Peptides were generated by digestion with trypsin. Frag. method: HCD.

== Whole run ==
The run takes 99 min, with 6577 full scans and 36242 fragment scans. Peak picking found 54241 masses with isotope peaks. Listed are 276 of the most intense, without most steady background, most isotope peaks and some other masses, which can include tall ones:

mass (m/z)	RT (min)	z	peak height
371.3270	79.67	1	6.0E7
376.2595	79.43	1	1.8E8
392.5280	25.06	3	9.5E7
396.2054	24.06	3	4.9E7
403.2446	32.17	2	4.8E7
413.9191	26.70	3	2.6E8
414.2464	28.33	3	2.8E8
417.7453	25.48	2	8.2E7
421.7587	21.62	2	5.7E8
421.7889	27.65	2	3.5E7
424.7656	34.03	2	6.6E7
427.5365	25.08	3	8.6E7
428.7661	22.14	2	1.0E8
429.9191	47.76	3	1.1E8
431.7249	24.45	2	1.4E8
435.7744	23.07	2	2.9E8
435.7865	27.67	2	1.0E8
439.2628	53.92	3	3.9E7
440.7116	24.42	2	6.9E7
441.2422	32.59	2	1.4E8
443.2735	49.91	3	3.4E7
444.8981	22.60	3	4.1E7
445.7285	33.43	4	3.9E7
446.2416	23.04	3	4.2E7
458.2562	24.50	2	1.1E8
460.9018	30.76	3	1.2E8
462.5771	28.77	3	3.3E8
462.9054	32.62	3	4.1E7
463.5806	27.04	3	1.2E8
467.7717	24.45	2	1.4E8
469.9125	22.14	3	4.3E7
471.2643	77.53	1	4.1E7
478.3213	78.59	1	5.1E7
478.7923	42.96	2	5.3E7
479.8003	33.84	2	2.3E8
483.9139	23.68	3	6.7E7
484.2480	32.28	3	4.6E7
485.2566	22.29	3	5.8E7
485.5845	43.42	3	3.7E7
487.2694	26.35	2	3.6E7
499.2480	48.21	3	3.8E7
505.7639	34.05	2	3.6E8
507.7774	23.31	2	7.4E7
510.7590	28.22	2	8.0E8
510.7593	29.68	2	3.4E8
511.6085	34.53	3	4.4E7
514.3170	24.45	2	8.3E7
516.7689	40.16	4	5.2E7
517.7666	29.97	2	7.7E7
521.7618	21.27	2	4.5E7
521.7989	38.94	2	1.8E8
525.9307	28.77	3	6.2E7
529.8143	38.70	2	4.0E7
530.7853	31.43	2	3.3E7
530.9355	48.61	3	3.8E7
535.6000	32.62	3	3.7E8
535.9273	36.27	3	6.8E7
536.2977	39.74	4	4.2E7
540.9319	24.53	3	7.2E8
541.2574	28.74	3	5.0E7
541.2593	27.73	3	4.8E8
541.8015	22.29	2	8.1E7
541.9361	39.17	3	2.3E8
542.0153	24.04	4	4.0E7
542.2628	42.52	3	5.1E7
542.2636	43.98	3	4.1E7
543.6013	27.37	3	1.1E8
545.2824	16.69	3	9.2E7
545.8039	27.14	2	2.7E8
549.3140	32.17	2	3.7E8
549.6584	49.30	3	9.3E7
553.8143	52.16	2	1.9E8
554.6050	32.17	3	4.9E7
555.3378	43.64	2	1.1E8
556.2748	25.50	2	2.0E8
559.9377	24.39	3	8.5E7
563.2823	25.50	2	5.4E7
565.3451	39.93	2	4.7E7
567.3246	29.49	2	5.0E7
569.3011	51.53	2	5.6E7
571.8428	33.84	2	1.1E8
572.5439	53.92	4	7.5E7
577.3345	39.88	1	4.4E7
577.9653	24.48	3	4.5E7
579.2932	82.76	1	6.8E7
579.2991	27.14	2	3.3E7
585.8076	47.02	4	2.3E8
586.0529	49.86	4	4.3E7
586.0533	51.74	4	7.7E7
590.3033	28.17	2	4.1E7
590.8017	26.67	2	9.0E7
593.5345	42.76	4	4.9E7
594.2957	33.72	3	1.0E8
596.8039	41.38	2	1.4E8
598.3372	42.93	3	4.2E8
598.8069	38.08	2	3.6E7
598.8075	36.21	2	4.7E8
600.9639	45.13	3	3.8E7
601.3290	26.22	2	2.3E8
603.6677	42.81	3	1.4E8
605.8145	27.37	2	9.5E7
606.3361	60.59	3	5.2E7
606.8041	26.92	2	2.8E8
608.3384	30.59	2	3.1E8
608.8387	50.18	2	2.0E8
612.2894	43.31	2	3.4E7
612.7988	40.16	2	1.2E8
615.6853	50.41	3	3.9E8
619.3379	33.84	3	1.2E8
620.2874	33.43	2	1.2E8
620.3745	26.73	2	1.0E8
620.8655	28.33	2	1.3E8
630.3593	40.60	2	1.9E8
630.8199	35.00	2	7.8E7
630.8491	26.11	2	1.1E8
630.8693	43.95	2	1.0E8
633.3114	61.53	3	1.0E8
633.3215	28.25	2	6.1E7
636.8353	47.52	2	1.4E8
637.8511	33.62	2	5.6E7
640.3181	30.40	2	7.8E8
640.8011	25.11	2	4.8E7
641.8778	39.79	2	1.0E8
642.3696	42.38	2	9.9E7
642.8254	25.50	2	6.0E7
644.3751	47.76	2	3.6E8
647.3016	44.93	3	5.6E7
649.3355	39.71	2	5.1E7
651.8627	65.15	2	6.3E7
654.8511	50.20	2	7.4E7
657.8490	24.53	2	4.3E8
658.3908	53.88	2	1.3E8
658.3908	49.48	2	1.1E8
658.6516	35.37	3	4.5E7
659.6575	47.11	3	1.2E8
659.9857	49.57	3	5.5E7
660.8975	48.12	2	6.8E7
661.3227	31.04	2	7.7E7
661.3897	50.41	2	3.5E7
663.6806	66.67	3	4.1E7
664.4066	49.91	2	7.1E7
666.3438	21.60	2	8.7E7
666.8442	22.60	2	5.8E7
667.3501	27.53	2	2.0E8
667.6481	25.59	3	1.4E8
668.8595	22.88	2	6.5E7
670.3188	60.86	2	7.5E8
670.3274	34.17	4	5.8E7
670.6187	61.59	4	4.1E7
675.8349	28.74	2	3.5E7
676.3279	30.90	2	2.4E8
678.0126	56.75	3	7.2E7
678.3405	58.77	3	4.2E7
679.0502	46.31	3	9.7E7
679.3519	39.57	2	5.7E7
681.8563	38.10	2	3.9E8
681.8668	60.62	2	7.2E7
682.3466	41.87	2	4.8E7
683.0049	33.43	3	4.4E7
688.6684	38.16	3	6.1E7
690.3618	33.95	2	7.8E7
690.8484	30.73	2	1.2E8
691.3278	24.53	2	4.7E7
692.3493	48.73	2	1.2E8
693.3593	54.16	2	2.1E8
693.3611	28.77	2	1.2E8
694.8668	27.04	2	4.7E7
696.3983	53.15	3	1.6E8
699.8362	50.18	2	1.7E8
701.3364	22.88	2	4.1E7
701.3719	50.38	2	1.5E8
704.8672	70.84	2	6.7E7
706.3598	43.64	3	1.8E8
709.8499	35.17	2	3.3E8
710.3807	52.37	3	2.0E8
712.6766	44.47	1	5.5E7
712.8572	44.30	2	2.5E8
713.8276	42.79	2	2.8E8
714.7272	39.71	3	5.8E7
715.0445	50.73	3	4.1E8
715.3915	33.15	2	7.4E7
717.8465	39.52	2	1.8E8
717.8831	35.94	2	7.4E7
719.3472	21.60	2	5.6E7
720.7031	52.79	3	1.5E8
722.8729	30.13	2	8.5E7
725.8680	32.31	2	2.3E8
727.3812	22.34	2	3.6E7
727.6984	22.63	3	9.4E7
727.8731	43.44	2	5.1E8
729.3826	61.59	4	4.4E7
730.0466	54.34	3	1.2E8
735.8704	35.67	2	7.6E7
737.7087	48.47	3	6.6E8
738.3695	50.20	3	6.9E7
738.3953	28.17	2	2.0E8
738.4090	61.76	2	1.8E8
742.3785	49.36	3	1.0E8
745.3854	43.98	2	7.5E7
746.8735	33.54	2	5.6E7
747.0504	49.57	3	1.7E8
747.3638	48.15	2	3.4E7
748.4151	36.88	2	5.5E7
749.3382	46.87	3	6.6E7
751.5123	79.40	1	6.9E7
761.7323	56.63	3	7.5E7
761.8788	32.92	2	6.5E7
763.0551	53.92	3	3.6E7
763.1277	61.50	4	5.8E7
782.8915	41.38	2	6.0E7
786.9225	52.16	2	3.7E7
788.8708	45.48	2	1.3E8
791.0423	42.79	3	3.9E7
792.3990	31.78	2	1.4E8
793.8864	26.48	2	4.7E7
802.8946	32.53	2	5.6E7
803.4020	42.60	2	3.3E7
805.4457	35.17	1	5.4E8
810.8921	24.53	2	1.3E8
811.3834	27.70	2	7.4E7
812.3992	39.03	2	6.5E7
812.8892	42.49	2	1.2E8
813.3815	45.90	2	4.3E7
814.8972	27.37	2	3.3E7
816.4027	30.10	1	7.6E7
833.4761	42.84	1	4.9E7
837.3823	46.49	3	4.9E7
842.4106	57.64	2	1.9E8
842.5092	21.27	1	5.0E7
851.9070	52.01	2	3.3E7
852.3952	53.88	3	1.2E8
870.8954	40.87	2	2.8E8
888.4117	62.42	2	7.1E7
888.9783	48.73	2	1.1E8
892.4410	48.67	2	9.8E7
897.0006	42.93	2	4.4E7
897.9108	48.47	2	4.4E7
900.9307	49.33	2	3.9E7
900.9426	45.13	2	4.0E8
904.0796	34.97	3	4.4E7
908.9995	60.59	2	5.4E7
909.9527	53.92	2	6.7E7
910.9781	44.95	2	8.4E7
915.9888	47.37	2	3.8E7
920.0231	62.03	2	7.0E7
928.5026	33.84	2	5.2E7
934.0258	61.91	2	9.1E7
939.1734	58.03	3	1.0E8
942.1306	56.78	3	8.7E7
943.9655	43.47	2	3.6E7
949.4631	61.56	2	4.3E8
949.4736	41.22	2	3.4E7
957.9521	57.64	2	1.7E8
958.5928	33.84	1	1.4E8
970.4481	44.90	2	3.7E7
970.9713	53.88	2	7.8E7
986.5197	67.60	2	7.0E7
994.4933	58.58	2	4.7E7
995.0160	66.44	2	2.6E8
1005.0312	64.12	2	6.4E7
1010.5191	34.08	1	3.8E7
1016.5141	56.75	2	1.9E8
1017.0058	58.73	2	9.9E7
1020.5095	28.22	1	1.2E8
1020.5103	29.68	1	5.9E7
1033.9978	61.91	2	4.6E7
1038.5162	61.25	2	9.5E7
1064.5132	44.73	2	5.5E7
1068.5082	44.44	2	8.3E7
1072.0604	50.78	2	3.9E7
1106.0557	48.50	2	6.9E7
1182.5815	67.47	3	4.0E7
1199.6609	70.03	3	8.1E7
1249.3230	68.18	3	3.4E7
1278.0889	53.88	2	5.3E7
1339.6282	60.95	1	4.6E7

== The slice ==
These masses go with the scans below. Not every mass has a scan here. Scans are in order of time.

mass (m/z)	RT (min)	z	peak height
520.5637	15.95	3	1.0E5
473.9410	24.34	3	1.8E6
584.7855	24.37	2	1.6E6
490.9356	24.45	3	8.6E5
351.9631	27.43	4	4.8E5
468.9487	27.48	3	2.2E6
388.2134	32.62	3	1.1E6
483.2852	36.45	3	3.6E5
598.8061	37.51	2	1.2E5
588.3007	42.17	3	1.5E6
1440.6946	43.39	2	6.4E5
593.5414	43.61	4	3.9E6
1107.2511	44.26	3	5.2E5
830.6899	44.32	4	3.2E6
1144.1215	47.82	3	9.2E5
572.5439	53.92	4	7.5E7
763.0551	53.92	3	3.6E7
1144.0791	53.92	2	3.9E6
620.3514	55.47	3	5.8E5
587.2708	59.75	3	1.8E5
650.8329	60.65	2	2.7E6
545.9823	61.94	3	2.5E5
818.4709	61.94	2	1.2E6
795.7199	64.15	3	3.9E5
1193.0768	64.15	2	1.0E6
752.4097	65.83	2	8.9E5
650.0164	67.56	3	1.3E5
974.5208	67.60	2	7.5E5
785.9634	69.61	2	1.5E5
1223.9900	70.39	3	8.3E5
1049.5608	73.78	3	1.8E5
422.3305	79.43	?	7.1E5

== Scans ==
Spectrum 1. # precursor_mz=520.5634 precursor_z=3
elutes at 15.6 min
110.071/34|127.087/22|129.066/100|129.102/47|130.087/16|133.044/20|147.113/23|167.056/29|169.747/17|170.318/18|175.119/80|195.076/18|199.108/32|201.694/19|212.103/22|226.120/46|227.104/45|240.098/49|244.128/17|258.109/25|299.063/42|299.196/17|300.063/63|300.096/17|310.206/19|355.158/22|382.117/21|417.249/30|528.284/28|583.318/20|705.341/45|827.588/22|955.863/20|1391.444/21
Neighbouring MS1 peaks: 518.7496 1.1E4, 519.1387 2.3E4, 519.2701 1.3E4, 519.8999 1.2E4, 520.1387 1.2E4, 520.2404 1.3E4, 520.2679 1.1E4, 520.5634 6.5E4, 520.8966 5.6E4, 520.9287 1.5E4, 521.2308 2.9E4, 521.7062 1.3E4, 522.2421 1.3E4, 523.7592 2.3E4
Proposed sequence: EQPEQNEC[+57.0215]QLER
Confidence: 0.85
Labelled peaks: y1 at 175.119, b2-H2O at 240.098, y5 at 705.341, y3 at 417.249, y4-NH3 at 528.284, b2 at 258.109, b3 at 355.158, C(cam) immonium at 133.044

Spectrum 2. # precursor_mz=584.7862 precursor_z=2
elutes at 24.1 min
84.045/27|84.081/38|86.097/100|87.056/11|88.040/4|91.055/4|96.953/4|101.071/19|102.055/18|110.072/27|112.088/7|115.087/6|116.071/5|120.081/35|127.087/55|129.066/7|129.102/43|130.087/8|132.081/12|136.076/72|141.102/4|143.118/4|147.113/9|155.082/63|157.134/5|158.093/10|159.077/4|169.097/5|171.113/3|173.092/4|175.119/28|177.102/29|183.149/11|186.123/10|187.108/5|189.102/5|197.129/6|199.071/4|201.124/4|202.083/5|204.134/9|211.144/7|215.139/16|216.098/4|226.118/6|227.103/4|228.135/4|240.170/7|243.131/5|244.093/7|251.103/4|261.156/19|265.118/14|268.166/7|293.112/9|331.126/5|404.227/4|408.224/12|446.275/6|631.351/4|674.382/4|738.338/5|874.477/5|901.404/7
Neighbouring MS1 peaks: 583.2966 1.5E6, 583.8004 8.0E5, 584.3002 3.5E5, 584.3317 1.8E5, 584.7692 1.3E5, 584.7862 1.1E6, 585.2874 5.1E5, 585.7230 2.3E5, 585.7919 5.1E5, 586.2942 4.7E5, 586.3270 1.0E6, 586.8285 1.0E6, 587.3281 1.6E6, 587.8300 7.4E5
Proposed sequence: GPIYSNEFGK[+57.0215]
Confidence: 0.30
Competing matches: GPIYSNE[+57.0215]FGK (prob. 0.05)
The site of the modification is ambiguous.
Labelled peaks for the first candidate: L/I immonium at 86.097, Y immonium at 136.076, b2 at 155.082, a2 at 127.087, F immonium at 120.081, E-H2O immonium at 84.045, y2 at 261.156, E immonium at 102.055, y3 at 408.224, N immonium at 87.056, internal-PI-CO at 183.149, y1-H2O at 186.123, y1 at 204.134, a3 at 240.170, b3 at 268.166, internal-NE at 244.093, y7 at 901.404, internal-PI at 211.144, internal-SNE at 331.126, y1-NH3 at 187.108, internal-SN at 202.083, y6 at 738.338, internal-NE-CO at 216.098, internal-YS at 251.103

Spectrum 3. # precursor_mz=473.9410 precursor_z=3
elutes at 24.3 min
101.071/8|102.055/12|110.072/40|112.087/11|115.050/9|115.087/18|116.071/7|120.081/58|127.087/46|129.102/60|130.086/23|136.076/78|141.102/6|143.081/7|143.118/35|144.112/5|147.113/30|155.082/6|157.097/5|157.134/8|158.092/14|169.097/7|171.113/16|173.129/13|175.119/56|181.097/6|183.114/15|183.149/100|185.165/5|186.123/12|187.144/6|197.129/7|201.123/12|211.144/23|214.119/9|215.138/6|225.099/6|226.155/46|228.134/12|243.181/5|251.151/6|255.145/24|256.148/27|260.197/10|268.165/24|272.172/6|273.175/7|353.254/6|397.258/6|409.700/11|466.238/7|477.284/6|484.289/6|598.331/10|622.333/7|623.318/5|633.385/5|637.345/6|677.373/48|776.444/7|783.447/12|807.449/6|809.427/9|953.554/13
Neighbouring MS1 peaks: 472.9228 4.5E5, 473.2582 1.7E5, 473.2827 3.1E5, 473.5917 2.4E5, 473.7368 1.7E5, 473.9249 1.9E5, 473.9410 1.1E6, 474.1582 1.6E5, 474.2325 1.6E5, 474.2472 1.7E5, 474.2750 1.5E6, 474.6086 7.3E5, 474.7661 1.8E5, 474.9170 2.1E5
Proposed sequence: no confident match

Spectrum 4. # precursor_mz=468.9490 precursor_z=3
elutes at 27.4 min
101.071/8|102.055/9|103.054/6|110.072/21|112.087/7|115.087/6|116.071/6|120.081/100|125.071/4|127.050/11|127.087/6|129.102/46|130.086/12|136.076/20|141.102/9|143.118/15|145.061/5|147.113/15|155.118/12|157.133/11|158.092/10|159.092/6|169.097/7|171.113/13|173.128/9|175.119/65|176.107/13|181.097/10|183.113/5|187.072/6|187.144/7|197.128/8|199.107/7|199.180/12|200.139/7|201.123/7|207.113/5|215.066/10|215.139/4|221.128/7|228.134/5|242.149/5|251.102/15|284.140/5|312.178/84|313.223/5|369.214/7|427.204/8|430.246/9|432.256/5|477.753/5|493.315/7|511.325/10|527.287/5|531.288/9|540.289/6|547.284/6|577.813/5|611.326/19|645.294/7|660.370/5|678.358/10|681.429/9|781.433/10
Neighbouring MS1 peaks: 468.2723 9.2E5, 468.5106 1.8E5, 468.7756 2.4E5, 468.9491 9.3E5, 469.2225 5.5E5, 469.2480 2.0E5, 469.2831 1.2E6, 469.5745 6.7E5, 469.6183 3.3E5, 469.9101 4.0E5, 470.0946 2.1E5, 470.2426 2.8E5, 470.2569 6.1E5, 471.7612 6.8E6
Proposed sequence: KLAPTIGIAIDHR
Confidence: 0.98
Labelled peaks: y2 at 312.178, y1 at 175.119, H immonium at 110.072, y5 at 611.326, y7 at 781.433, y1-NH3 at 158.092, b5 at 511.325, b7 at 681.429, b4-NH3(2+) at 197.128, y3 at 427.204, b5-H2O at 493.315, R-NH3 immonium at 112.087, internal-PTIG at 369.214, y4 at 540.289, b3 at 313.223, internal-GIA at 242.149

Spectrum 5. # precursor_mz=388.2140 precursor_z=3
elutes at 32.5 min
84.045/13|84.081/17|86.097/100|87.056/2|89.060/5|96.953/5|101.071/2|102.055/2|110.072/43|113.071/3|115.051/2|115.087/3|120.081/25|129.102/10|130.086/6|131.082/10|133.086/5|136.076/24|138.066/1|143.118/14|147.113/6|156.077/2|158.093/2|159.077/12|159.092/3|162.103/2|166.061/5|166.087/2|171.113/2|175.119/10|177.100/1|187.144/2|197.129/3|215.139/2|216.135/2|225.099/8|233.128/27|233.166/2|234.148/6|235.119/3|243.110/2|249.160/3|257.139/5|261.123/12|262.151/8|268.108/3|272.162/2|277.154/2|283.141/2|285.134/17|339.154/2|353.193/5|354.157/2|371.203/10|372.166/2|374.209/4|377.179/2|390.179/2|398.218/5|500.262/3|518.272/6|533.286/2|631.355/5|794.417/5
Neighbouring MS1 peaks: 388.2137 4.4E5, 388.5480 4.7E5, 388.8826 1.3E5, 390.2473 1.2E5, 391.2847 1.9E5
Proposed sequence: TGLPYIFHSK
Confidence: 0.99
Labelled peaks: L/I immonium at 86.097, H immonium at 110.072, internal-PY-CO at 233.128, F immonium at 120.081, Y immonium at 136.076, K-NH3 immonium at 84.081, internal-FH at 285.134, internal-GL-CO at 143.118, internal-PY at 261.123, b2 at 159.077, y3 at 371.203, a2 at 131.082, y1-H2O at 129.102, internal-HS at 225.099, y2 at 234.148, y1 at 147.113, y1-NH3 at 130.086, y4 at 518.272, internal-FH-CO at 257.139, y5 at 631.355, internal-IFH at 398.218, y3-H2O at 353.193, y6 at 794.417, internal-LPY at 374.209, y4-H2O at 500.262, internal-YI-CO at 249.160, internal-GL at 171.113, internal-FHS at 372.166, y2-H2O at 216.135, internal-YI at 277.154, b3 at 272.162, internal-FHS-H2O at 354.157, y3-H2O(2+) at 177.100

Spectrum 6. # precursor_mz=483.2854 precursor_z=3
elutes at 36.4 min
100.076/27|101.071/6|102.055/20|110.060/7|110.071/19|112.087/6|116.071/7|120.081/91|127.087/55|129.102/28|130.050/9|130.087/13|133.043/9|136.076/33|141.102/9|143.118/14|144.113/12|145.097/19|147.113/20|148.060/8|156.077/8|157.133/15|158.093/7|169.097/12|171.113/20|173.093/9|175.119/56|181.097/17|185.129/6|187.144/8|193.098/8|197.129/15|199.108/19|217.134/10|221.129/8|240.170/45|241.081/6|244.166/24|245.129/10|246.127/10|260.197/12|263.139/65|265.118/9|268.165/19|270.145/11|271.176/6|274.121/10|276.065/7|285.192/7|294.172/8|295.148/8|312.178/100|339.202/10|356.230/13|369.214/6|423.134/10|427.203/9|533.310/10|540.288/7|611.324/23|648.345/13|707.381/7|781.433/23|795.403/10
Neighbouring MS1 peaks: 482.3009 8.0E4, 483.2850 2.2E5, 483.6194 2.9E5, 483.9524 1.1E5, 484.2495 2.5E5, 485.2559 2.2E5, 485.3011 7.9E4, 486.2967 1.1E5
Against scan 4, the neutral mass is about 43.01 Da heavier. Recurring here: scan 4's y1, y2, y3, y4, y5 and y7. Shifted by that mass: that scan's b3 to 356.230.
Proposed sequence: K[+43.0058]LAPTIGIAIDHR
Confidence: 0.65
Competing matches: [+43.0058]-KLAPTIGIAIDHR (prob. 0.15)
The site of the modification is ambiguous.
Labelled peaks for the first candidate: y2 at 312.178, y1 at 175.119, y7 at 781.433, y5 at 611.324, b2-NH3 at 268.165, H immonium at 110.071, b3 at 356.230, a1 at 144.113, internal-APT at 270.145, b3-NH3 at 339.202, y3 at 427.203, y2-NH3 at 295.148, y6-NH3 at 707.381, b2 at 285.192, y4 at 540.288, y1-NH3 at 158.093, internal-PTIG at 369.214, R-NH3 immonium at 112.087

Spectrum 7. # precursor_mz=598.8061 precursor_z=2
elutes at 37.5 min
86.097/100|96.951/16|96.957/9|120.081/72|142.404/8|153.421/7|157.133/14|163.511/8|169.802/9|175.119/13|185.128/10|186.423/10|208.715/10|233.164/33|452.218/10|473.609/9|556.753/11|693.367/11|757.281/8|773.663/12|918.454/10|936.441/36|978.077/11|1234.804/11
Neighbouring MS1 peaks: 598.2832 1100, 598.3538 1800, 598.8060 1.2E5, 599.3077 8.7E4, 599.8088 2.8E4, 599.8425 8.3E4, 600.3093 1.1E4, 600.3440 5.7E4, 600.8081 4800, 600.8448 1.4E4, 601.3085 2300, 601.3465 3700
Proposed sequence: LFENLQNYR
Confidence: 0.50
Competing matches: IFENLQNYR (prob. 0.50)
Mass alone cannot separate the I and L versions.
Labelled peaks for the first candidate: L/I immonium at 86.097, F immonium at 120.081, y7 at 936.441, a2 at 233.164, y1 at 175.119, y5 at 693.367, y7-H2O at 918.454, y3 at 452.218

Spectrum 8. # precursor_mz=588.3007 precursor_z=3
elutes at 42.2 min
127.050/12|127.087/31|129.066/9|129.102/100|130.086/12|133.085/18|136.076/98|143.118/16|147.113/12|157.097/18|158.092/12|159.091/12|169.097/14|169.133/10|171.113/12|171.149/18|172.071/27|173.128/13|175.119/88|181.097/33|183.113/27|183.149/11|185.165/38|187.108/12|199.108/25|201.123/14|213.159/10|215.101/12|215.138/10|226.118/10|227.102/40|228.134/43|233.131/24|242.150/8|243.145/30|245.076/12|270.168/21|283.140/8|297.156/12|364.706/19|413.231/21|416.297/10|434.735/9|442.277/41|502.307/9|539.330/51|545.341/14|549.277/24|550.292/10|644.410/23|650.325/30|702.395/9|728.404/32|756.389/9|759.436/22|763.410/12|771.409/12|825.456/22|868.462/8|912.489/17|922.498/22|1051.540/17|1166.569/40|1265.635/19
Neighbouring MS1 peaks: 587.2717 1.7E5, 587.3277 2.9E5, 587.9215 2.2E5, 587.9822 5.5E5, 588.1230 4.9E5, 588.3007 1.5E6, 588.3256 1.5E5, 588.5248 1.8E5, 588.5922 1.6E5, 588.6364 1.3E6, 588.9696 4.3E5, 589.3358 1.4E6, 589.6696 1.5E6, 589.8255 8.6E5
Proposed sequence: GGGVGAVVDEYDVELKR
Confidence: 0.90
Labelled peaks: Y immonium at 136.076, y1 at 175.119, internal-VGA at 228.134, y9 at 1166.569, b3 at 172.071, y5 at 644.410, y6 at 759.436, y7 at 922.498, y10 at 1265.635, y8 at 1051.540, y4 at 545.341, y1-NH3 at 158.092, y3 at 416.297, y15(3+) at 550.292

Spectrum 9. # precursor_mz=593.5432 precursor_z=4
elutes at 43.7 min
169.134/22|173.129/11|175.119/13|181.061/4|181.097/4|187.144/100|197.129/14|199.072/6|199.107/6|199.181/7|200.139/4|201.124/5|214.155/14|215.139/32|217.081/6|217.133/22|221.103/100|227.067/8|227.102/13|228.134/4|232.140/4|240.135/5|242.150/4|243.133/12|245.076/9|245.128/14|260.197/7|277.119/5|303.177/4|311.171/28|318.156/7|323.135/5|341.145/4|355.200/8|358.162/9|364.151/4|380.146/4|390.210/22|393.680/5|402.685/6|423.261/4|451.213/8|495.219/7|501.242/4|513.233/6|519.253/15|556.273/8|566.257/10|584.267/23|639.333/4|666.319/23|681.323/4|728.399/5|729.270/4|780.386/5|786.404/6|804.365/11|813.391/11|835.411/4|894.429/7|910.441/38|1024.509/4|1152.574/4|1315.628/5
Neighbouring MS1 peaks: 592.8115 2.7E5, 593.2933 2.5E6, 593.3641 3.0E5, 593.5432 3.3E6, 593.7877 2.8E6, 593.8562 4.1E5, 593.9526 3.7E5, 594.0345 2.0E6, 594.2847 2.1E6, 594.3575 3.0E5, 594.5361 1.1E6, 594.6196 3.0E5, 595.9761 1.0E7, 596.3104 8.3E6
Proposed sequence: TLIEDEPEKYQTHFSEYIK picked at isotope +1
Confidence: 0.98
Labelled peaks: a2 at 187.144, b2 at 215.139, b2-H2O at 197.129, internal-IED at 358.162, internal-PEK at 355.200, y2 at 260.197, y6 at 786.404, y10 at 1315.628, y5 at 639.333, y13(2+) at 835.411, y3 at 423.261, internal-FSE at 364.151, y9 at 1152.574, y8 at 1024.509, internal-SEY at 380.146

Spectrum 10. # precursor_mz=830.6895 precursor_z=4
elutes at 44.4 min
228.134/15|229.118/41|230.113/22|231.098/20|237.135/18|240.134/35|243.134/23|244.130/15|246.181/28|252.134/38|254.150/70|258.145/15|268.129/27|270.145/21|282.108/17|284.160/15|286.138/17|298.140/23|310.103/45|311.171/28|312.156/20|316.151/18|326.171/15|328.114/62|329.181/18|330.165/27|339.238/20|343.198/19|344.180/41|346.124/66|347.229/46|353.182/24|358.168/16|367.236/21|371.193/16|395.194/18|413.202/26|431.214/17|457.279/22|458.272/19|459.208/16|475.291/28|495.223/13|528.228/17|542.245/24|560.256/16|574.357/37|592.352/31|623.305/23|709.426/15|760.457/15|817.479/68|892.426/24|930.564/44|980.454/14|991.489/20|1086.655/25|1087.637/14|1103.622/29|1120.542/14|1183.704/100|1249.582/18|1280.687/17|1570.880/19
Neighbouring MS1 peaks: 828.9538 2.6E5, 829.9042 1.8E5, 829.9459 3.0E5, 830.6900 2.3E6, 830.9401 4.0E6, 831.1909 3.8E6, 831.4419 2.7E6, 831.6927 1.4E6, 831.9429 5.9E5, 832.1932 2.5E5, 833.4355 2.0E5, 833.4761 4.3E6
Proposed sequence: TIETDLSPTATQQQHVEEKPGVIGSVVQTVK
Confidence: 0.90
Labelled peaks: y12 at 1183.704, internal-PGV at 254.150, y8 at 817.479, internal-ETD at 346.124, internal-ETD-H2O at 328.114, y3 at 347.229, y9 at 930.564, b3 at 344.180, internal-PTA-H2O at 252.134, y5 at 574.357, internal-IGS-H2O at 240.134, y12(2+) at 592.352, y2 at 246.181, internal-VQT-H2O at 311.171, y4 at 475.291, internal-TDL at 330.165, internal-SPT-H2O at 268.129, internal-DLSP at 413.202, y11 at 1086.655, b5-H2O at 542.245, internal-DLS-H2O at 298.140, y4-H2O at 457.279, internal-PTA at 270.145, internal-PGVI at 367.236, internal-TDL-H2O at 312.156, internal-GSVV at 343.198, internal-DLS at 316.151, internal-VQT at 329.181, internal-SPT at 286.138, y24(2+) at 1280.687, internal-PTAT at 371.193, internal-IETD at 459.208, b5 at 560.256, b3-H2O at 326.171, internal-GSV at 244.130, internal-IGS at 258.145, y7 at 760.457, internal-HVEE at 495.223

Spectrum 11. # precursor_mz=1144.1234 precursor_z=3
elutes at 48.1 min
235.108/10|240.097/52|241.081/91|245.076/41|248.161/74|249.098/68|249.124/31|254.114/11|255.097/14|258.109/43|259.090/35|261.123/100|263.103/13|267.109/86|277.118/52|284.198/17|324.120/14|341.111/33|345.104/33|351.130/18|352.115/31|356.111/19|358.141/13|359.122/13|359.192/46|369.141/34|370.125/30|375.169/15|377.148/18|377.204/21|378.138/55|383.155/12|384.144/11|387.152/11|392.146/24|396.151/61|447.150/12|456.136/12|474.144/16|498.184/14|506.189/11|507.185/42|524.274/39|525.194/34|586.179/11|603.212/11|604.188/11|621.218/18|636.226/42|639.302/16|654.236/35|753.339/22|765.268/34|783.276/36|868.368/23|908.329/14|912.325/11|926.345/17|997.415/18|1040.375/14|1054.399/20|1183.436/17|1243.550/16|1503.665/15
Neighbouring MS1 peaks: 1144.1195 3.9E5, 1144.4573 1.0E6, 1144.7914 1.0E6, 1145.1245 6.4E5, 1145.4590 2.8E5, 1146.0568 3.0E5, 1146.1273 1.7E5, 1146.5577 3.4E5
Proposed sequence: EHEEEEE[+14.0157]QEQEEDENPYVFEDNDFETK
Confidence: 0.80
Competing matches: EHEEEEEQE[+14.0157]QEEDENPYVFEDNDFETK (prob. 0.05)
The site of the modification is ambiguous.
Labelled peaks for the first candidate: internal-PY at 261.123, internal-EE-H2O at 241.081, b2 at 267.109, y2 at 248.161, b2-H2O at 249.098, b3 at 396.151, b3-H2O at 378.138, internal-QE-H2O at 240.097, internal-FE at 277.118, y3-H2O at 359.192, internal-QE at 258.109, b5-H2O at 636.226, b4-H2O at 507.185, internal-ED at 245.076, y4 at 524.274, b6 at 783.276, internal-EE at 259.090, b5 at 654.236, b4 at 525.194, b6-H2O at 765.268, internal-EQE-H2O at 369.141, internal-DEN-H2O at 341.111, internal-DND at 345.104, internal-FE-CO at 249.124, b6(2+) at 392.146, y7 at 868.368, y6 at 753.339, y3 at 377.204, b8 at 1054.399, y8 at 997.415, internal-NDF at 377.148, b7 at 926.345, b9 at 1183.436, y10 at 1243.550, y5 at 639.302, internal-EDND at 474.144, y12 at 1503.665, internal-NPY at 375.169, b7-H2O at 908.329, internal-DEN at 359.122, b4(2+) at 263.103, internal-FEDN at 506.189, internal-EQE at 387.152

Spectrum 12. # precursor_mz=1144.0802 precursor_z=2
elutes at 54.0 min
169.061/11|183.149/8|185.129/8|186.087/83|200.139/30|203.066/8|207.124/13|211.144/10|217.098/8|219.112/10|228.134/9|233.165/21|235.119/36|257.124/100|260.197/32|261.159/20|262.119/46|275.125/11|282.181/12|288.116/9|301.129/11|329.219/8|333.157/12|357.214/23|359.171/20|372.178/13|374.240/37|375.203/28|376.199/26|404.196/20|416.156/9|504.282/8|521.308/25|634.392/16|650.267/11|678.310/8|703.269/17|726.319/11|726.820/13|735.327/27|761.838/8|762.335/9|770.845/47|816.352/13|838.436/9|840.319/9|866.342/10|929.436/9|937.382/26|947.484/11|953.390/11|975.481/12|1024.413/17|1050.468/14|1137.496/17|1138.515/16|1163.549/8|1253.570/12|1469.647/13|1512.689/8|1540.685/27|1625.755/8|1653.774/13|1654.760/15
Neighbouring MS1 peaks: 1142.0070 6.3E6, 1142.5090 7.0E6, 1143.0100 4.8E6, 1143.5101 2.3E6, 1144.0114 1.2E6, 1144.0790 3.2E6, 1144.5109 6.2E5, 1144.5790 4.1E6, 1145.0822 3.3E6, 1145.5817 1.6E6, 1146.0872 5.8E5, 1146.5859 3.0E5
Proposed sequence: ANAFLSPHHYDSEAILFNIK
Confidence: 0.99
Labelled peaks: b3 at 257.124, b2 at 186.087, b14(2+) at 770.845, internal-FN at 262.119, y3 at 374.240, internal-PH at 235.119, y2 at 260.197, internal-NI-CO at 200.139, internal-LFN at 375.203, b14 at 1540.685, b13(2+) at 735.327, a4 at 376.199, y4 at 521.308, y3-NH3 at 357.214, internal-FL-CO at 233.165, internal-FL at 261.159, b4 at 404.196, y5 at 634.392, b15 at 1653.774, b13 at 1469.647, internal-PHH at 372.178, b13-NH3(2+) at 726.820, internal-PH-CO at 207.124, b9 at 975.481, internal-NAF at 333.157, b11 at 1253.570, b13-H2O(2+) at 726.319, a9 at 947.484, b2-NH3 at 169.061, internal-HH at 275.125, internal-PHHYD at 650.267, internal-HY at 301.129, internal-AF at 219.112, b14-NH3(2+) at 762.335, internal-HYD at 416.156, internal-NI at 228.134, y4-NH3 at 504.282, a14 at 1512.689, internal-DS at 203.066, b14-H2O(2+) at 761.838, internal-AI at 185.129

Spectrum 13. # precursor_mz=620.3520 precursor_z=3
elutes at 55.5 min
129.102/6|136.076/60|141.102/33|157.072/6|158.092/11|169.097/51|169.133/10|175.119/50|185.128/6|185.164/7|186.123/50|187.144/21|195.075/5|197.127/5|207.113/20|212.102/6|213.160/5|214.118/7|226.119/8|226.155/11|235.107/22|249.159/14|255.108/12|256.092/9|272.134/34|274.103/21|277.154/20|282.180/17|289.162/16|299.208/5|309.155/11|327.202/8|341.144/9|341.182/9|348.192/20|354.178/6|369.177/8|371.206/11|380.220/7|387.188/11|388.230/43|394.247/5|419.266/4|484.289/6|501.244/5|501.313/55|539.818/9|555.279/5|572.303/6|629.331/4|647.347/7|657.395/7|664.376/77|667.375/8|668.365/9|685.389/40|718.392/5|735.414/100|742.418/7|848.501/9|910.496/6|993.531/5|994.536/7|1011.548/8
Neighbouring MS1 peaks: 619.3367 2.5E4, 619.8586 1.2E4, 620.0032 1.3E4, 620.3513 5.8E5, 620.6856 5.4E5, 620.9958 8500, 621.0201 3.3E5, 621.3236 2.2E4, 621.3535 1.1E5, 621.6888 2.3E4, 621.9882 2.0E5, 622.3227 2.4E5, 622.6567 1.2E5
Proposed sequence: no reliable match

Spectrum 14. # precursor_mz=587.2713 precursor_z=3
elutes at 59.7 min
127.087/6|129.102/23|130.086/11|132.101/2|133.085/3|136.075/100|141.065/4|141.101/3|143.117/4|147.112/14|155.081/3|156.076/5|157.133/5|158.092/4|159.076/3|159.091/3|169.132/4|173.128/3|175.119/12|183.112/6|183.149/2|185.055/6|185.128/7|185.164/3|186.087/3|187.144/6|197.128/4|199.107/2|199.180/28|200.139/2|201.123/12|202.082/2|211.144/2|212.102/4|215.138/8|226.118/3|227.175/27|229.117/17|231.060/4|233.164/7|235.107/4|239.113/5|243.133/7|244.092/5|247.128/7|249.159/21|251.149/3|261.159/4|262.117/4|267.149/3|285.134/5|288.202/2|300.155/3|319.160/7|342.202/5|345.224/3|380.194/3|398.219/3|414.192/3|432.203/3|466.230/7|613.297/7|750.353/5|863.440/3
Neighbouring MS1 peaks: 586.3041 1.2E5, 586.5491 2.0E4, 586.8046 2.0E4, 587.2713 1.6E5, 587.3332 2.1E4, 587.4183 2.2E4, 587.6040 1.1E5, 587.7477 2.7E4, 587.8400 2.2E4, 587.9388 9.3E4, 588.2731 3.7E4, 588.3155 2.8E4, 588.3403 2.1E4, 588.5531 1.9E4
Proposed sequence: YLDDFNEIHFFGDK
Confidence: 0.90
Labelled peaks: Y immonium at 136.075, y1-H2O at 129.102, a2 at 249.159, y1 at 147.112, y1-NH3 at 130.086, y4 at 466.230, y5 at 613.297, y3 at 319.160, y6 at 750.353, y7 at 863.440, internal-IHF at 398.219, internal-HFF at 432.203, internal-EIH at 380.194

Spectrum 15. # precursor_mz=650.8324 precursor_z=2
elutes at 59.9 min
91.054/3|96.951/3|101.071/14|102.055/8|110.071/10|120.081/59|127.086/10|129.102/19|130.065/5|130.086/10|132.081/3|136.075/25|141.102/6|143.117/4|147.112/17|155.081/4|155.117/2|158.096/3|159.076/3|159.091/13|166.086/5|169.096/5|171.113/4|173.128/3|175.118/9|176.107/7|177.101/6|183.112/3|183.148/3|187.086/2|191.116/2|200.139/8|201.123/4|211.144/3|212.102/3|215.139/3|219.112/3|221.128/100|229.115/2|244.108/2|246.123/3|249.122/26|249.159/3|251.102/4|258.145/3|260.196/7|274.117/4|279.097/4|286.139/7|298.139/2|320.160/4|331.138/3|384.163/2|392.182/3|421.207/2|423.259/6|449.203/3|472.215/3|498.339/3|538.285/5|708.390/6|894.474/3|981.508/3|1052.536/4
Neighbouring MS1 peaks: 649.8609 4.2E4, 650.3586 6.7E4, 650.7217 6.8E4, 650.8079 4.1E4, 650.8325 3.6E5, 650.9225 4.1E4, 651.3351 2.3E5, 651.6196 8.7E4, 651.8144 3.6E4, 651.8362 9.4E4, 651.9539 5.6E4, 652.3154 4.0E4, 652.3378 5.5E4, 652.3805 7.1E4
Proposed sequence: TFASWGIDYLK
Confidence: 0.99
Labelled peaks: a2 at 221.128, F immonium at 120.081, b2 at 249.122, Y immonium at 136.075, y1-H2O at 129.102, y1 at 147.112, W immonium at 159.091, y1-NH3 at 130.086, internal-GID at 286.139, y2 at 260.196, y6 at 708.390, y3 at 423.259, y4 at 538.285, internal-DY at 279.097, b3 at 320.160, internal-ID-CO at 201.123, internal-DY-CO at 251.102, internal-GI at 171.113, internal-GI-CO at 143.117, internal-SW at 274.117, y9 at 1052.536, internal-AS at 159.076, internal-WGID at 472.215, internal-GIDY at 449.203, internal-FA at 219.112, internal-SWG at 331.138, internal-IDY at 392.182, y7 at 894.474, y8 at 981.508, internal-SW-CO at 246.123, internal-FA-CO at 191.116, internal-ID at 229.115, internal-WG at 244.108

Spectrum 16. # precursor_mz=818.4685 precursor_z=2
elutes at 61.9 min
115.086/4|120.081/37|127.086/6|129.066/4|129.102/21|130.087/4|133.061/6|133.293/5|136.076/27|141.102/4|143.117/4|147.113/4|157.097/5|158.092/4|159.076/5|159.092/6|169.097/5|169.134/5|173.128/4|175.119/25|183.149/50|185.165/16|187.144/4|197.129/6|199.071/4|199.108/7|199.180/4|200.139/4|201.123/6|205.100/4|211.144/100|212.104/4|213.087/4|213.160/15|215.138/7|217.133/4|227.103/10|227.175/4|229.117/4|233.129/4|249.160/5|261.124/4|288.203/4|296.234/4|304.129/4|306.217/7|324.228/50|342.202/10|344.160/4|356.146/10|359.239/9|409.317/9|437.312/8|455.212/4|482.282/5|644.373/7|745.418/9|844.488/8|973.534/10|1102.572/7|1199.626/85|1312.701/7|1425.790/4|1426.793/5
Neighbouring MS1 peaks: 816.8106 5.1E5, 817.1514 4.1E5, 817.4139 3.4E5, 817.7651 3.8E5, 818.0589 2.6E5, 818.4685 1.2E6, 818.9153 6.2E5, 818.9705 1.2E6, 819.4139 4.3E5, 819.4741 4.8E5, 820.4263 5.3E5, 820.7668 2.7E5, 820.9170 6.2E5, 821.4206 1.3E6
Proposed sequence: LPLLPEEVTGVEALR
Confidence: 0.99
Labelled peaks: b2 at 211.144, y11 at 1199.626, b3 at 324.228, a2 at 183.149, y1 at 175.119, internal-GV-CO at 129.102, y9 at 973.534, internal-PE at 227.103, internal-PEE at 356.146, y7 at 745.418, a4 at 409.317, y3 at 359.239, b4 at 437.312, y8 at 844.488, y10 at 1102.572, b3-H2O at 306.217, internal-PE-CO at 199.108, y12 at 1312.701, y6 at 644.373, internal-VT at 201.123, internal-TG at 159.076, y13 M+1 at 1426.793, internal-GV at 157.097, internal-PEEV at 455.212, internal-LL-CO at 199.180, y13 at 1425.790, internal-EV at 229.117, y1-NH3 at 158.092, internal-VT-CO at 173.128, internal-LL at 227.175, y2 at 288.203, a3 at 296.234

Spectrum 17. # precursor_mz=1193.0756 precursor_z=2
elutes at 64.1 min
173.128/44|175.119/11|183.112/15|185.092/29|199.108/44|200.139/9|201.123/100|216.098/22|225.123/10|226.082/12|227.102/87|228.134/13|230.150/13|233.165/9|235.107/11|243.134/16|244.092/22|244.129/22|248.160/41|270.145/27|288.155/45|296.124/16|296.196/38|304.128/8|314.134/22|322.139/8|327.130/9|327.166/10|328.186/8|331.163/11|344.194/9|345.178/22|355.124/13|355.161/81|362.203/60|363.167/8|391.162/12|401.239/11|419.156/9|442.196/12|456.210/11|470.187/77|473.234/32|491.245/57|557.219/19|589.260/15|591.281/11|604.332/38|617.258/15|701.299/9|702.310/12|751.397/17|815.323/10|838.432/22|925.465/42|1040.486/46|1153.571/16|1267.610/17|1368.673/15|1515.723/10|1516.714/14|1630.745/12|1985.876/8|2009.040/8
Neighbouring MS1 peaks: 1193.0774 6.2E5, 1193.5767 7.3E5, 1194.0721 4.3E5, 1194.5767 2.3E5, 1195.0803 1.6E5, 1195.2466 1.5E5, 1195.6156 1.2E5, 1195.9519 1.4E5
Proposed sequence: ISISPEQDFTNIDSSFIENTK
Confidence: 0.99
Labelled peaks: b2 at 201.123, internal-PE at 227.102, internal-PEQ at 355.161, internal-PEQD at 470.187, y3 at 362.203, y4 at 491.245, y9 at 1040.486, internal-SIS at 288.155, a2 at 173.128, internal-PE-CO at 199.108, y8 at 925.465, y2 at 248.160, y5 at 604.332, b3-H2O at 296.196, y4-H2O at 473.234, internal-SP at 185.092, internal-SIS-H2O at 270.145, internal-SPE at 314.134, y3-NH3 at 345.178, internal-TN at 216.098, internal-QD at 244.092, y7 at 838.432, y6 at 751.397, y11 at 1267.610, y10 at 1153.571, internal-SPE-H2O at 296.124, internal-IE at 243.134, y12 at 1368.673, b2-H2O at 183.112, internal-PEQDF at 617.258, y13 M+1 at 1516.714, internal-NI at 228.134, y2-H2O at 230.150, y14 at 1630.745, internal-SPEQ at 442.196, internal-QDF at 391.162, b4 at 401.239, internal-SF at 235.107, y13 at 1515.723, internal-IE-H2O at 225.123, y3-H2O at 344.194, internal-NI-CO at 200.139, internal-FTN at 363.167, internal-SSF at 322.139, internal-SSF-H2O at 304.128

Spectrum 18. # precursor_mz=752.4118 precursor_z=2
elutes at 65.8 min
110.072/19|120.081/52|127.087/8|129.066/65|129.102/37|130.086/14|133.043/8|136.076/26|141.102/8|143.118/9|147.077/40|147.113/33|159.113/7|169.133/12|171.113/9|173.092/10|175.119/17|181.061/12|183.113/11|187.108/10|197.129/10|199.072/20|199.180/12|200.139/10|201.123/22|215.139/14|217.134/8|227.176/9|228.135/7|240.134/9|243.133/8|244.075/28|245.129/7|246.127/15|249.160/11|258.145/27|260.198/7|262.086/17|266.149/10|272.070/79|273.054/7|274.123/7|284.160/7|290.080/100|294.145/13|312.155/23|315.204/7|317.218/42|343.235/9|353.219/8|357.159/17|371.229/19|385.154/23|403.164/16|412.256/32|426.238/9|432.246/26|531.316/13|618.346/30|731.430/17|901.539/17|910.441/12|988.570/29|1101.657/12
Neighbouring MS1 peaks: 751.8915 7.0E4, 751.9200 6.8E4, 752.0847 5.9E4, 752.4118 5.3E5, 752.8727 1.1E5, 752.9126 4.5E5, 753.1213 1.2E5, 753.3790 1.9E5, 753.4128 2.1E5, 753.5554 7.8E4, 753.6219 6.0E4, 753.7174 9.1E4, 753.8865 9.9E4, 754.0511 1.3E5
Proposed sequence: EC[+57.0215]ILSGLLSVDGLK
Confidence: 0.99
Labelled peaks: b2 at 290.080, b2-H2O at 272.070, y3 at 317.218, y1-H2O at 129.102, y1 at 147.113, y6 at 618.346, y10 at 988.570, internal-LSG at 258.145, y4 at 432.246, b3-H2O at 385.154, internal-ILSG at 371.229, a2 at 262.086, y7 at 731.430, y9 at 901.539, b3 at 403.164, y1-NH3 at 130.086, y5 at 531.316, y11 at 1101.657, internal-LSG-H2O at 240.134, C(cam) immonium at 133.043, y2 at 260.198

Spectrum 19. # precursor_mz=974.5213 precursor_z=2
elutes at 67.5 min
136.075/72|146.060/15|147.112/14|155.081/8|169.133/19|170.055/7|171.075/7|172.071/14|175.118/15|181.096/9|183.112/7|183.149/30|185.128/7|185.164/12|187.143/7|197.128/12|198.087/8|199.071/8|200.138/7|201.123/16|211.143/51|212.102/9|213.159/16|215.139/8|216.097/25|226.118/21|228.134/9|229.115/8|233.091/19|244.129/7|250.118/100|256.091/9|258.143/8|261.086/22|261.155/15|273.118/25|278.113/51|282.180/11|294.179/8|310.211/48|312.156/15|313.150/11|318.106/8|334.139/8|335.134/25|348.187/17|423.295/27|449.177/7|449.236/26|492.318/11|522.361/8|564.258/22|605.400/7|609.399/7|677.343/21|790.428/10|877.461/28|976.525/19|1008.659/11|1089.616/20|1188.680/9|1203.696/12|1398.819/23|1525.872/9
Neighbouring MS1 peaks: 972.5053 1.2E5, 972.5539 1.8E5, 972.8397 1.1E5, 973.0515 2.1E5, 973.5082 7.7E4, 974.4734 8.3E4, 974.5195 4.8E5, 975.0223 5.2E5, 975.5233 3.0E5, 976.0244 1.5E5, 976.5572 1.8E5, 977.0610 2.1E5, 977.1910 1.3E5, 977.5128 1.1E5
Proposed sequence: NYGNTPLVIVSLLDTSNK
Confidence: 0.99
Labelled peaks: a2 at 250.118, Y immonium at 136.075, b2 at 278.113, internal-PL at 211.143, internal-PLV at 310.211, internal-PL-CO at 183.149, y8 at 877.461, internal-PLVI at 423.295, y4 at 449.236, internal-NT at 216.097, b3 at 335.134, internal-GNT at 273.118, y13 at 1398.819, y5 at 564.258, b2-NH3 at 261.086, y6 at 677.343, y10 at 1089.616, y9 at 976.525, y3 at 348.187, internal-LV at 213.159, internal-SL at 201.123, y2 at 261.155, internal-GN at 172.071, y1 at 147.112, internal-LV-CO at 185.164, internal-NTP at 313.150, y7 at 790.428, y11 at 1188.680, internal-PLVIV at 522.361, b3-NH3 at 318.106, internal-NT-H2O at 198.087, internal-SL-H2O at 183.112, y2-NH3 at 244.129, internal-PLVIVS at 609.399, b4 at 449.177

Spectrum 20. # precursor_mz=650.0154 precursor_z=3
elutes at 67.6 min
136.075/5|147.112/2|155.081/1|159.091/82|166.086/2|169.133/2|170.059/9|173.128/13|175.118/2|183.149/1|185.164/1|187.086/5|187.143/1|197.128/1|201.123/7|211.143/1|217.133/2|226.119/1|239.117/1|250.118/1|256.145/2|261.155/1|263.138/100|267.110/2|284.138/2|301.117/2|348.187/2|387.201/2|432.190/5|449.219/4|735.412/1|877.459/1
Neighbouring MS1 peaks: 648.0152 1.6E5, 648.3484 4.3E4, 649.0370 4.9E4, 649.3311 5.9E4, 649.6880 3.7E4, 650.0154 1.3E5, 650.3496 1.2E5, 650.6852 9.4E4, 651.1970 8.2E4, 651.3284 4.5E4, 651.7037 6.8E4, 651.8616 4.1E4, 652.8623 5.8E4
The same neutral mass as scan 19, in a different charge state and at about the same time. The peaks in common include that scan's y1, y2, y3 and y8.
Proposed sequence: NYGNTPLVIVSLLDTSNK
Confidence: 0.50
Labelled peaks: Y immonium at 136.075, y3-NH3(2+) at 166.086, y1 at 147.112, y7-NH3(2+) at 387.201, y3 at 348.187, a2 at 250.118, y2 at 261.155, y8 at 877.459

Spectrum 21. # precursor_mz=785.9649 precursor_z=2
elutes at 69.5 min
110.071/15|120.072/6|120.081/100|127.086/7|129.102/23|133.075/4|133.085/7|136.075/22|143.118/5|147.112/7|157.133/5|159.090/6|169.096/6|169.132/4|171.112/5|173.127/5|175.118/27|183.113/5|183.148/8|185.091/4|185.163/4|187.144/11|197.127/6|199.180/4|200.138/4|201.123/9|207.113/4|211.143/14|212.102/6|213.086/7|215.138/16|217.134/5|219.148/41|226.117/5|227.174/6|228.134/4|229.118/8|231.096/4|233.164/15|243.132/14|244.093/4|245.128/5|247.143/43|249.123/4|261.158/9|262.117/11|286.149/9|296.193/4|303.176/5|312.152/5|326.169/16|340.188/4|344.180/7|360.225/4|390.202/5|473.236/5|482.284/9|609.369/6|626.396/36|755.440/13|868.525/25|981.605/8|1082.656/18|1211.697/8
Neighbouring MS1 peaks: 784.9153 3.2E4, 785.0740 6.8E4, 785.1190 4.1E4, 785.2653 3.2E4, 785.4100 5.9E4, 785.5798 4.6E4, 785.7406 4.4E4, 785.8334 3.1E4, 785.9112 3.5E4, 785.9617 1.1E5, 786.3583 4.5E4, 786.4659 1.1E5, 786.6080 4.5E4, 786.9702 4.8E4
Proposed sequence: VFIETILEPLIQR
Confidence: 0.99
Labelled peaks: F immonium at 120.081, b2 at 247.143, a2 at 219.148, y5 at 626.396, y1 at 175.118, y7 at 868.525, y9 at 1082.656, internal-TI at 215.138, internal-IET-H2O at 326.169, internal-FI-CO at 233.164, internal-PL at 211.143, internal-IE at 243.132, y6 at 755.440, internal-TI-CO at 187.144, y2-NH3 at 286.149, internal-FI at 261.158, internal-PL-CO at 183.148, y10 at 1211.697, y8 at 981.605, internal-ET-H2O at 213.086, internal-IET at 344.180, y5-NH3 at 609.369, internal-TI-H2O at 197.127, internal-IL at 227.174, y2 at 303.176, internal-FIE at 390.202, internal-LEP at 340.188, b3 at 360.225, internal-ET at 231.096, internal-IL-CO at 199.180

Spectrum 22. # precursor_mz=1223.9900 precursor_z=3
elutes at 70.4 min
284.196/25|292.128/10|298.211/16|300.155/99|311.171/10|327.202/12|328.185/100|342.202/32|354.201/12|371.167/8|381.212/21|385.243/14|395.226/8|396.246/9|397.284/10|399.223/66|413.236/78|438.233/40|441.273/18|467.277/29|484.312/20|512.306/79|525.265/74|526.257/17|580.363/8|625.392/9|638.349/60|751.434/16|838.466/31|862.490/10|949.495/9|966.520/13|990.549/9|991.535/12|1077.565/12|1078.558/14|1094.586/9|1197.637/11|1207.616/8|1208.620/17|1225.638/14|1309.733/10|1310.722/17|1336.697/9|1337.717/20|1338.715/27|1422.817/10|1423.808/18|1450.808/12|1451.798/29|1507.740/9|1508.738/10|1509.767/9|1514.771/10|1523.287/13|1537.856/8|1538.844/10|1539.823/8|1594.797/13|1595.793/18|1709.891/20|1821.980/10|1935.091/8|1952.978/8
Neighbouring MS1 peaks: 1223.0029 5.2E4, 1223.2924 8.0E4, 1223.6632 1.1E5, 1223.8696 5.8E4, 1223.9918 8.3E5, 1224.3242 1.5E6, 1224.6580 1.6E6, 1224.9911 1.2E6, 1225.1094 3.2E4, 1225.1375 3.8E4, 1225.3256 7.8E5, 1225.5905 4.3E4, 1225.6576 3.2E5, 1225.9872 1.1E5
Proposed sequence: VLDLAIPVN[+0.9840]RPGQIQSFLLSGNQNQQSILSGFSK
Confidence: 0.30
Competing matches: VLDLAIPVNRPGQIQ[+0.9840]SFLLSGNQNQQSILSGFSK (prob. 0.20); VLDLAIPVNRPGQ[+0.9840]IQSFLLSGNQNQQSILSGFSK (prob. 0.15); VLDLAIPVNRPGQ[+0.9840]LQSFLLSGNQNQQSILSGFSK (prob. 0.15)
Labelled peaks for the first candidate: b3 at 328.185, internal-DLA at 300.155, b5 at 512.306, internal-LDLA at 413.236, y5 at 525.265, y6 at 638.349, y4 at 438.233, internal-LDL at 342.202, y8 at 838.466, y3 at 381.212, a5 at 484.312, b32-H2O(2+) at 1709.891, y15 M+1 at 1595.793, b4 at 441.273, y11 at 1208.620, y7 at 751.434, internal-LAI at 298.211, y15 at 1594.797, y28(2+) at 1523.287, y9 at 966.520, y10-NH3 at 1077.565, internal-SGF at 292.128, y14 M+1 at 1508.738, y28-NH3(2+) at 1514.771, b6 at 625.392, y12 at 1336.697, y10 at 1094.586, y9-NH3 at 949.495, y14 at 1507.740, internal-QNQ at 371.167

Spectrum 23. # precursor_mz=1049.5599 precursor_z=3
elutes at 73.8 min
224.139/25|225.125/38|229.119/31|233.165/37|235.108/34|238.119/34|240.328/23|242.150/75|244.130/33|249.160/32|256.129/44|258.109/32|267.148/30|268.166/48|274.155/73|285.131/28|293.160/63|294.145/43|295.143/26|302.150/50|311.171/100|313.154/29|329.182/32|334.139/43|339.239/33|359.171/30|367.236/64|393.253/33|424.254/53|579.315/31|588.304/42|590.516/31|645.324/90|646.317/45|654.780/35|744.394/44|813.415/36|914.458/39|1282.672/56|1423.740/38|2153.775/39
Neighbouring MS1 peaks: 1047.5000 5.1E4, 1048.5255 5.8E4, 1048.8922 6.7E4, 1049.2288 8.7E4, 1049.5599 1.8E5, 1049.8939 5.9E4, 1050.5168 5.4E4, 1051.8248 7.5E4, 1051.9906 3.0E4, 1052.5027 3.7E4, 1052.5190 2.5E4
Proposed sequence: QISLPGLVVFHQLDVTDPASITSFADFVK picked at isotope +2
Confidence: 0.90
Labelled peaks: b3-H2O at 311.171, b2 at 242.150, internal-PGLV at 367.236, y12 at 1282.672, b4-H2O at 424.254, internal-LPG at 268.166, internal-PAS at 256.129, internal-FAD at 334.139, y8 at 914.458, b2-NH3 at 225.125, y7 at 813.415, internal-PAS-H2O at 238.119, y3 at 393.253, b3 at 329.182, y5 at 579.315, b2-H2O at 224.139

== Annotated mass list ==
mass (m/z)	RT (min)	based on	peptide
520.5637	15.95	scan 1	EQPEQNEC[+57.0215]QLER
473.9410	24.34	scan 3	unknown
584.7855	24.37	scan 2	GPIYSNEFGK[+57.0215] (only a guess)
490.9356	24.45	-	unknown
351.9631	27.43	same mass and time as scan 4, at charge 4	KLAPTIGIAIDHR
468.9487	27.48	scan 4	KLAPTIGIAIDHR
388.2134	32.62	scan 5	TGLPYIFHSK
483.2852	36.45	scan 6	K[+43.0058]LAPTIGIAIDHR (site uncertain)
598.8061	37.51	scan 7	LFENLQNYR (I or L uncertain)
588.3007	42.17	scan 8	GGGVGAVVDEYDVELKR
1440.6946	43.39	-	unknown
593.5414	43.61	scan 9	TLIEDEPEKYQTHFSEYIK picked at isotope +1
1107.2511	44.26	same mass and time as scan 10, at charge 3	TIETDLSPTATQQQHVEEKPGVIGSVVQTVK
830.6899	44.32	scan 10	TIETDLSPTATQQQHVEEKPGVIGSVVQTVK
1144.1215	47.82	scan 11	EHEEEEE[+14.0157]QEQEEDENPYVFEDNDFETK (site uncertain)
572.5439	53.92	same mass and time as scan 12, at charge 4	ANAFLSPHHYDSEAILFNIK
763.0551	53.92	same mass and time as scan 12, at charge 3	ANAFLSPHHYDSEAILFNIK
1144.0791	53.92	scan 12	ANAFLSPHHYDSEAILFNIK
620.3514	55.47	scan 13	unknown
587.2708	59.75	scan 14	YLDDFNEIHFFGDK
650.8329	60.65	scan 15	TFASWGIDYLK
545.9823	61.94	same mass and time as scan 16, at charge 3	LPLLPEEVTGVEALR
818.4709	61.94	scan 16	LPLLPEEVTGVEALR
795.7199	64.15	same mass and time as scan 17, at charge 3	ISISPEQDFTNIDSSFIENTK
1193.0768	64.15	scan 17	ISISPEQDFTNIDSSFIENTK
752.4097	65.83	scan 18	EC[+57.0215]ILSGLLSVDGLK
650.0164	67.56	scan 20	NYGNTPLVIVSLLDTSNK (uncertain)
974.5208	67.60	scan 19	NYGNTPLVIVSLLDTSNK
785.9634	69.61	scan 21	VFIETILEPLIQR
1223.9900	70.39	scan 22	VLDLAIPVN[+0.9840]RPGQIQSFLLSGNQNQQSILSGFSK (site uncertain)
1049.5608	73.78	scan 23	QISLPGLVVFHQLDVTDPASITSFADFVK picked at isotope +2
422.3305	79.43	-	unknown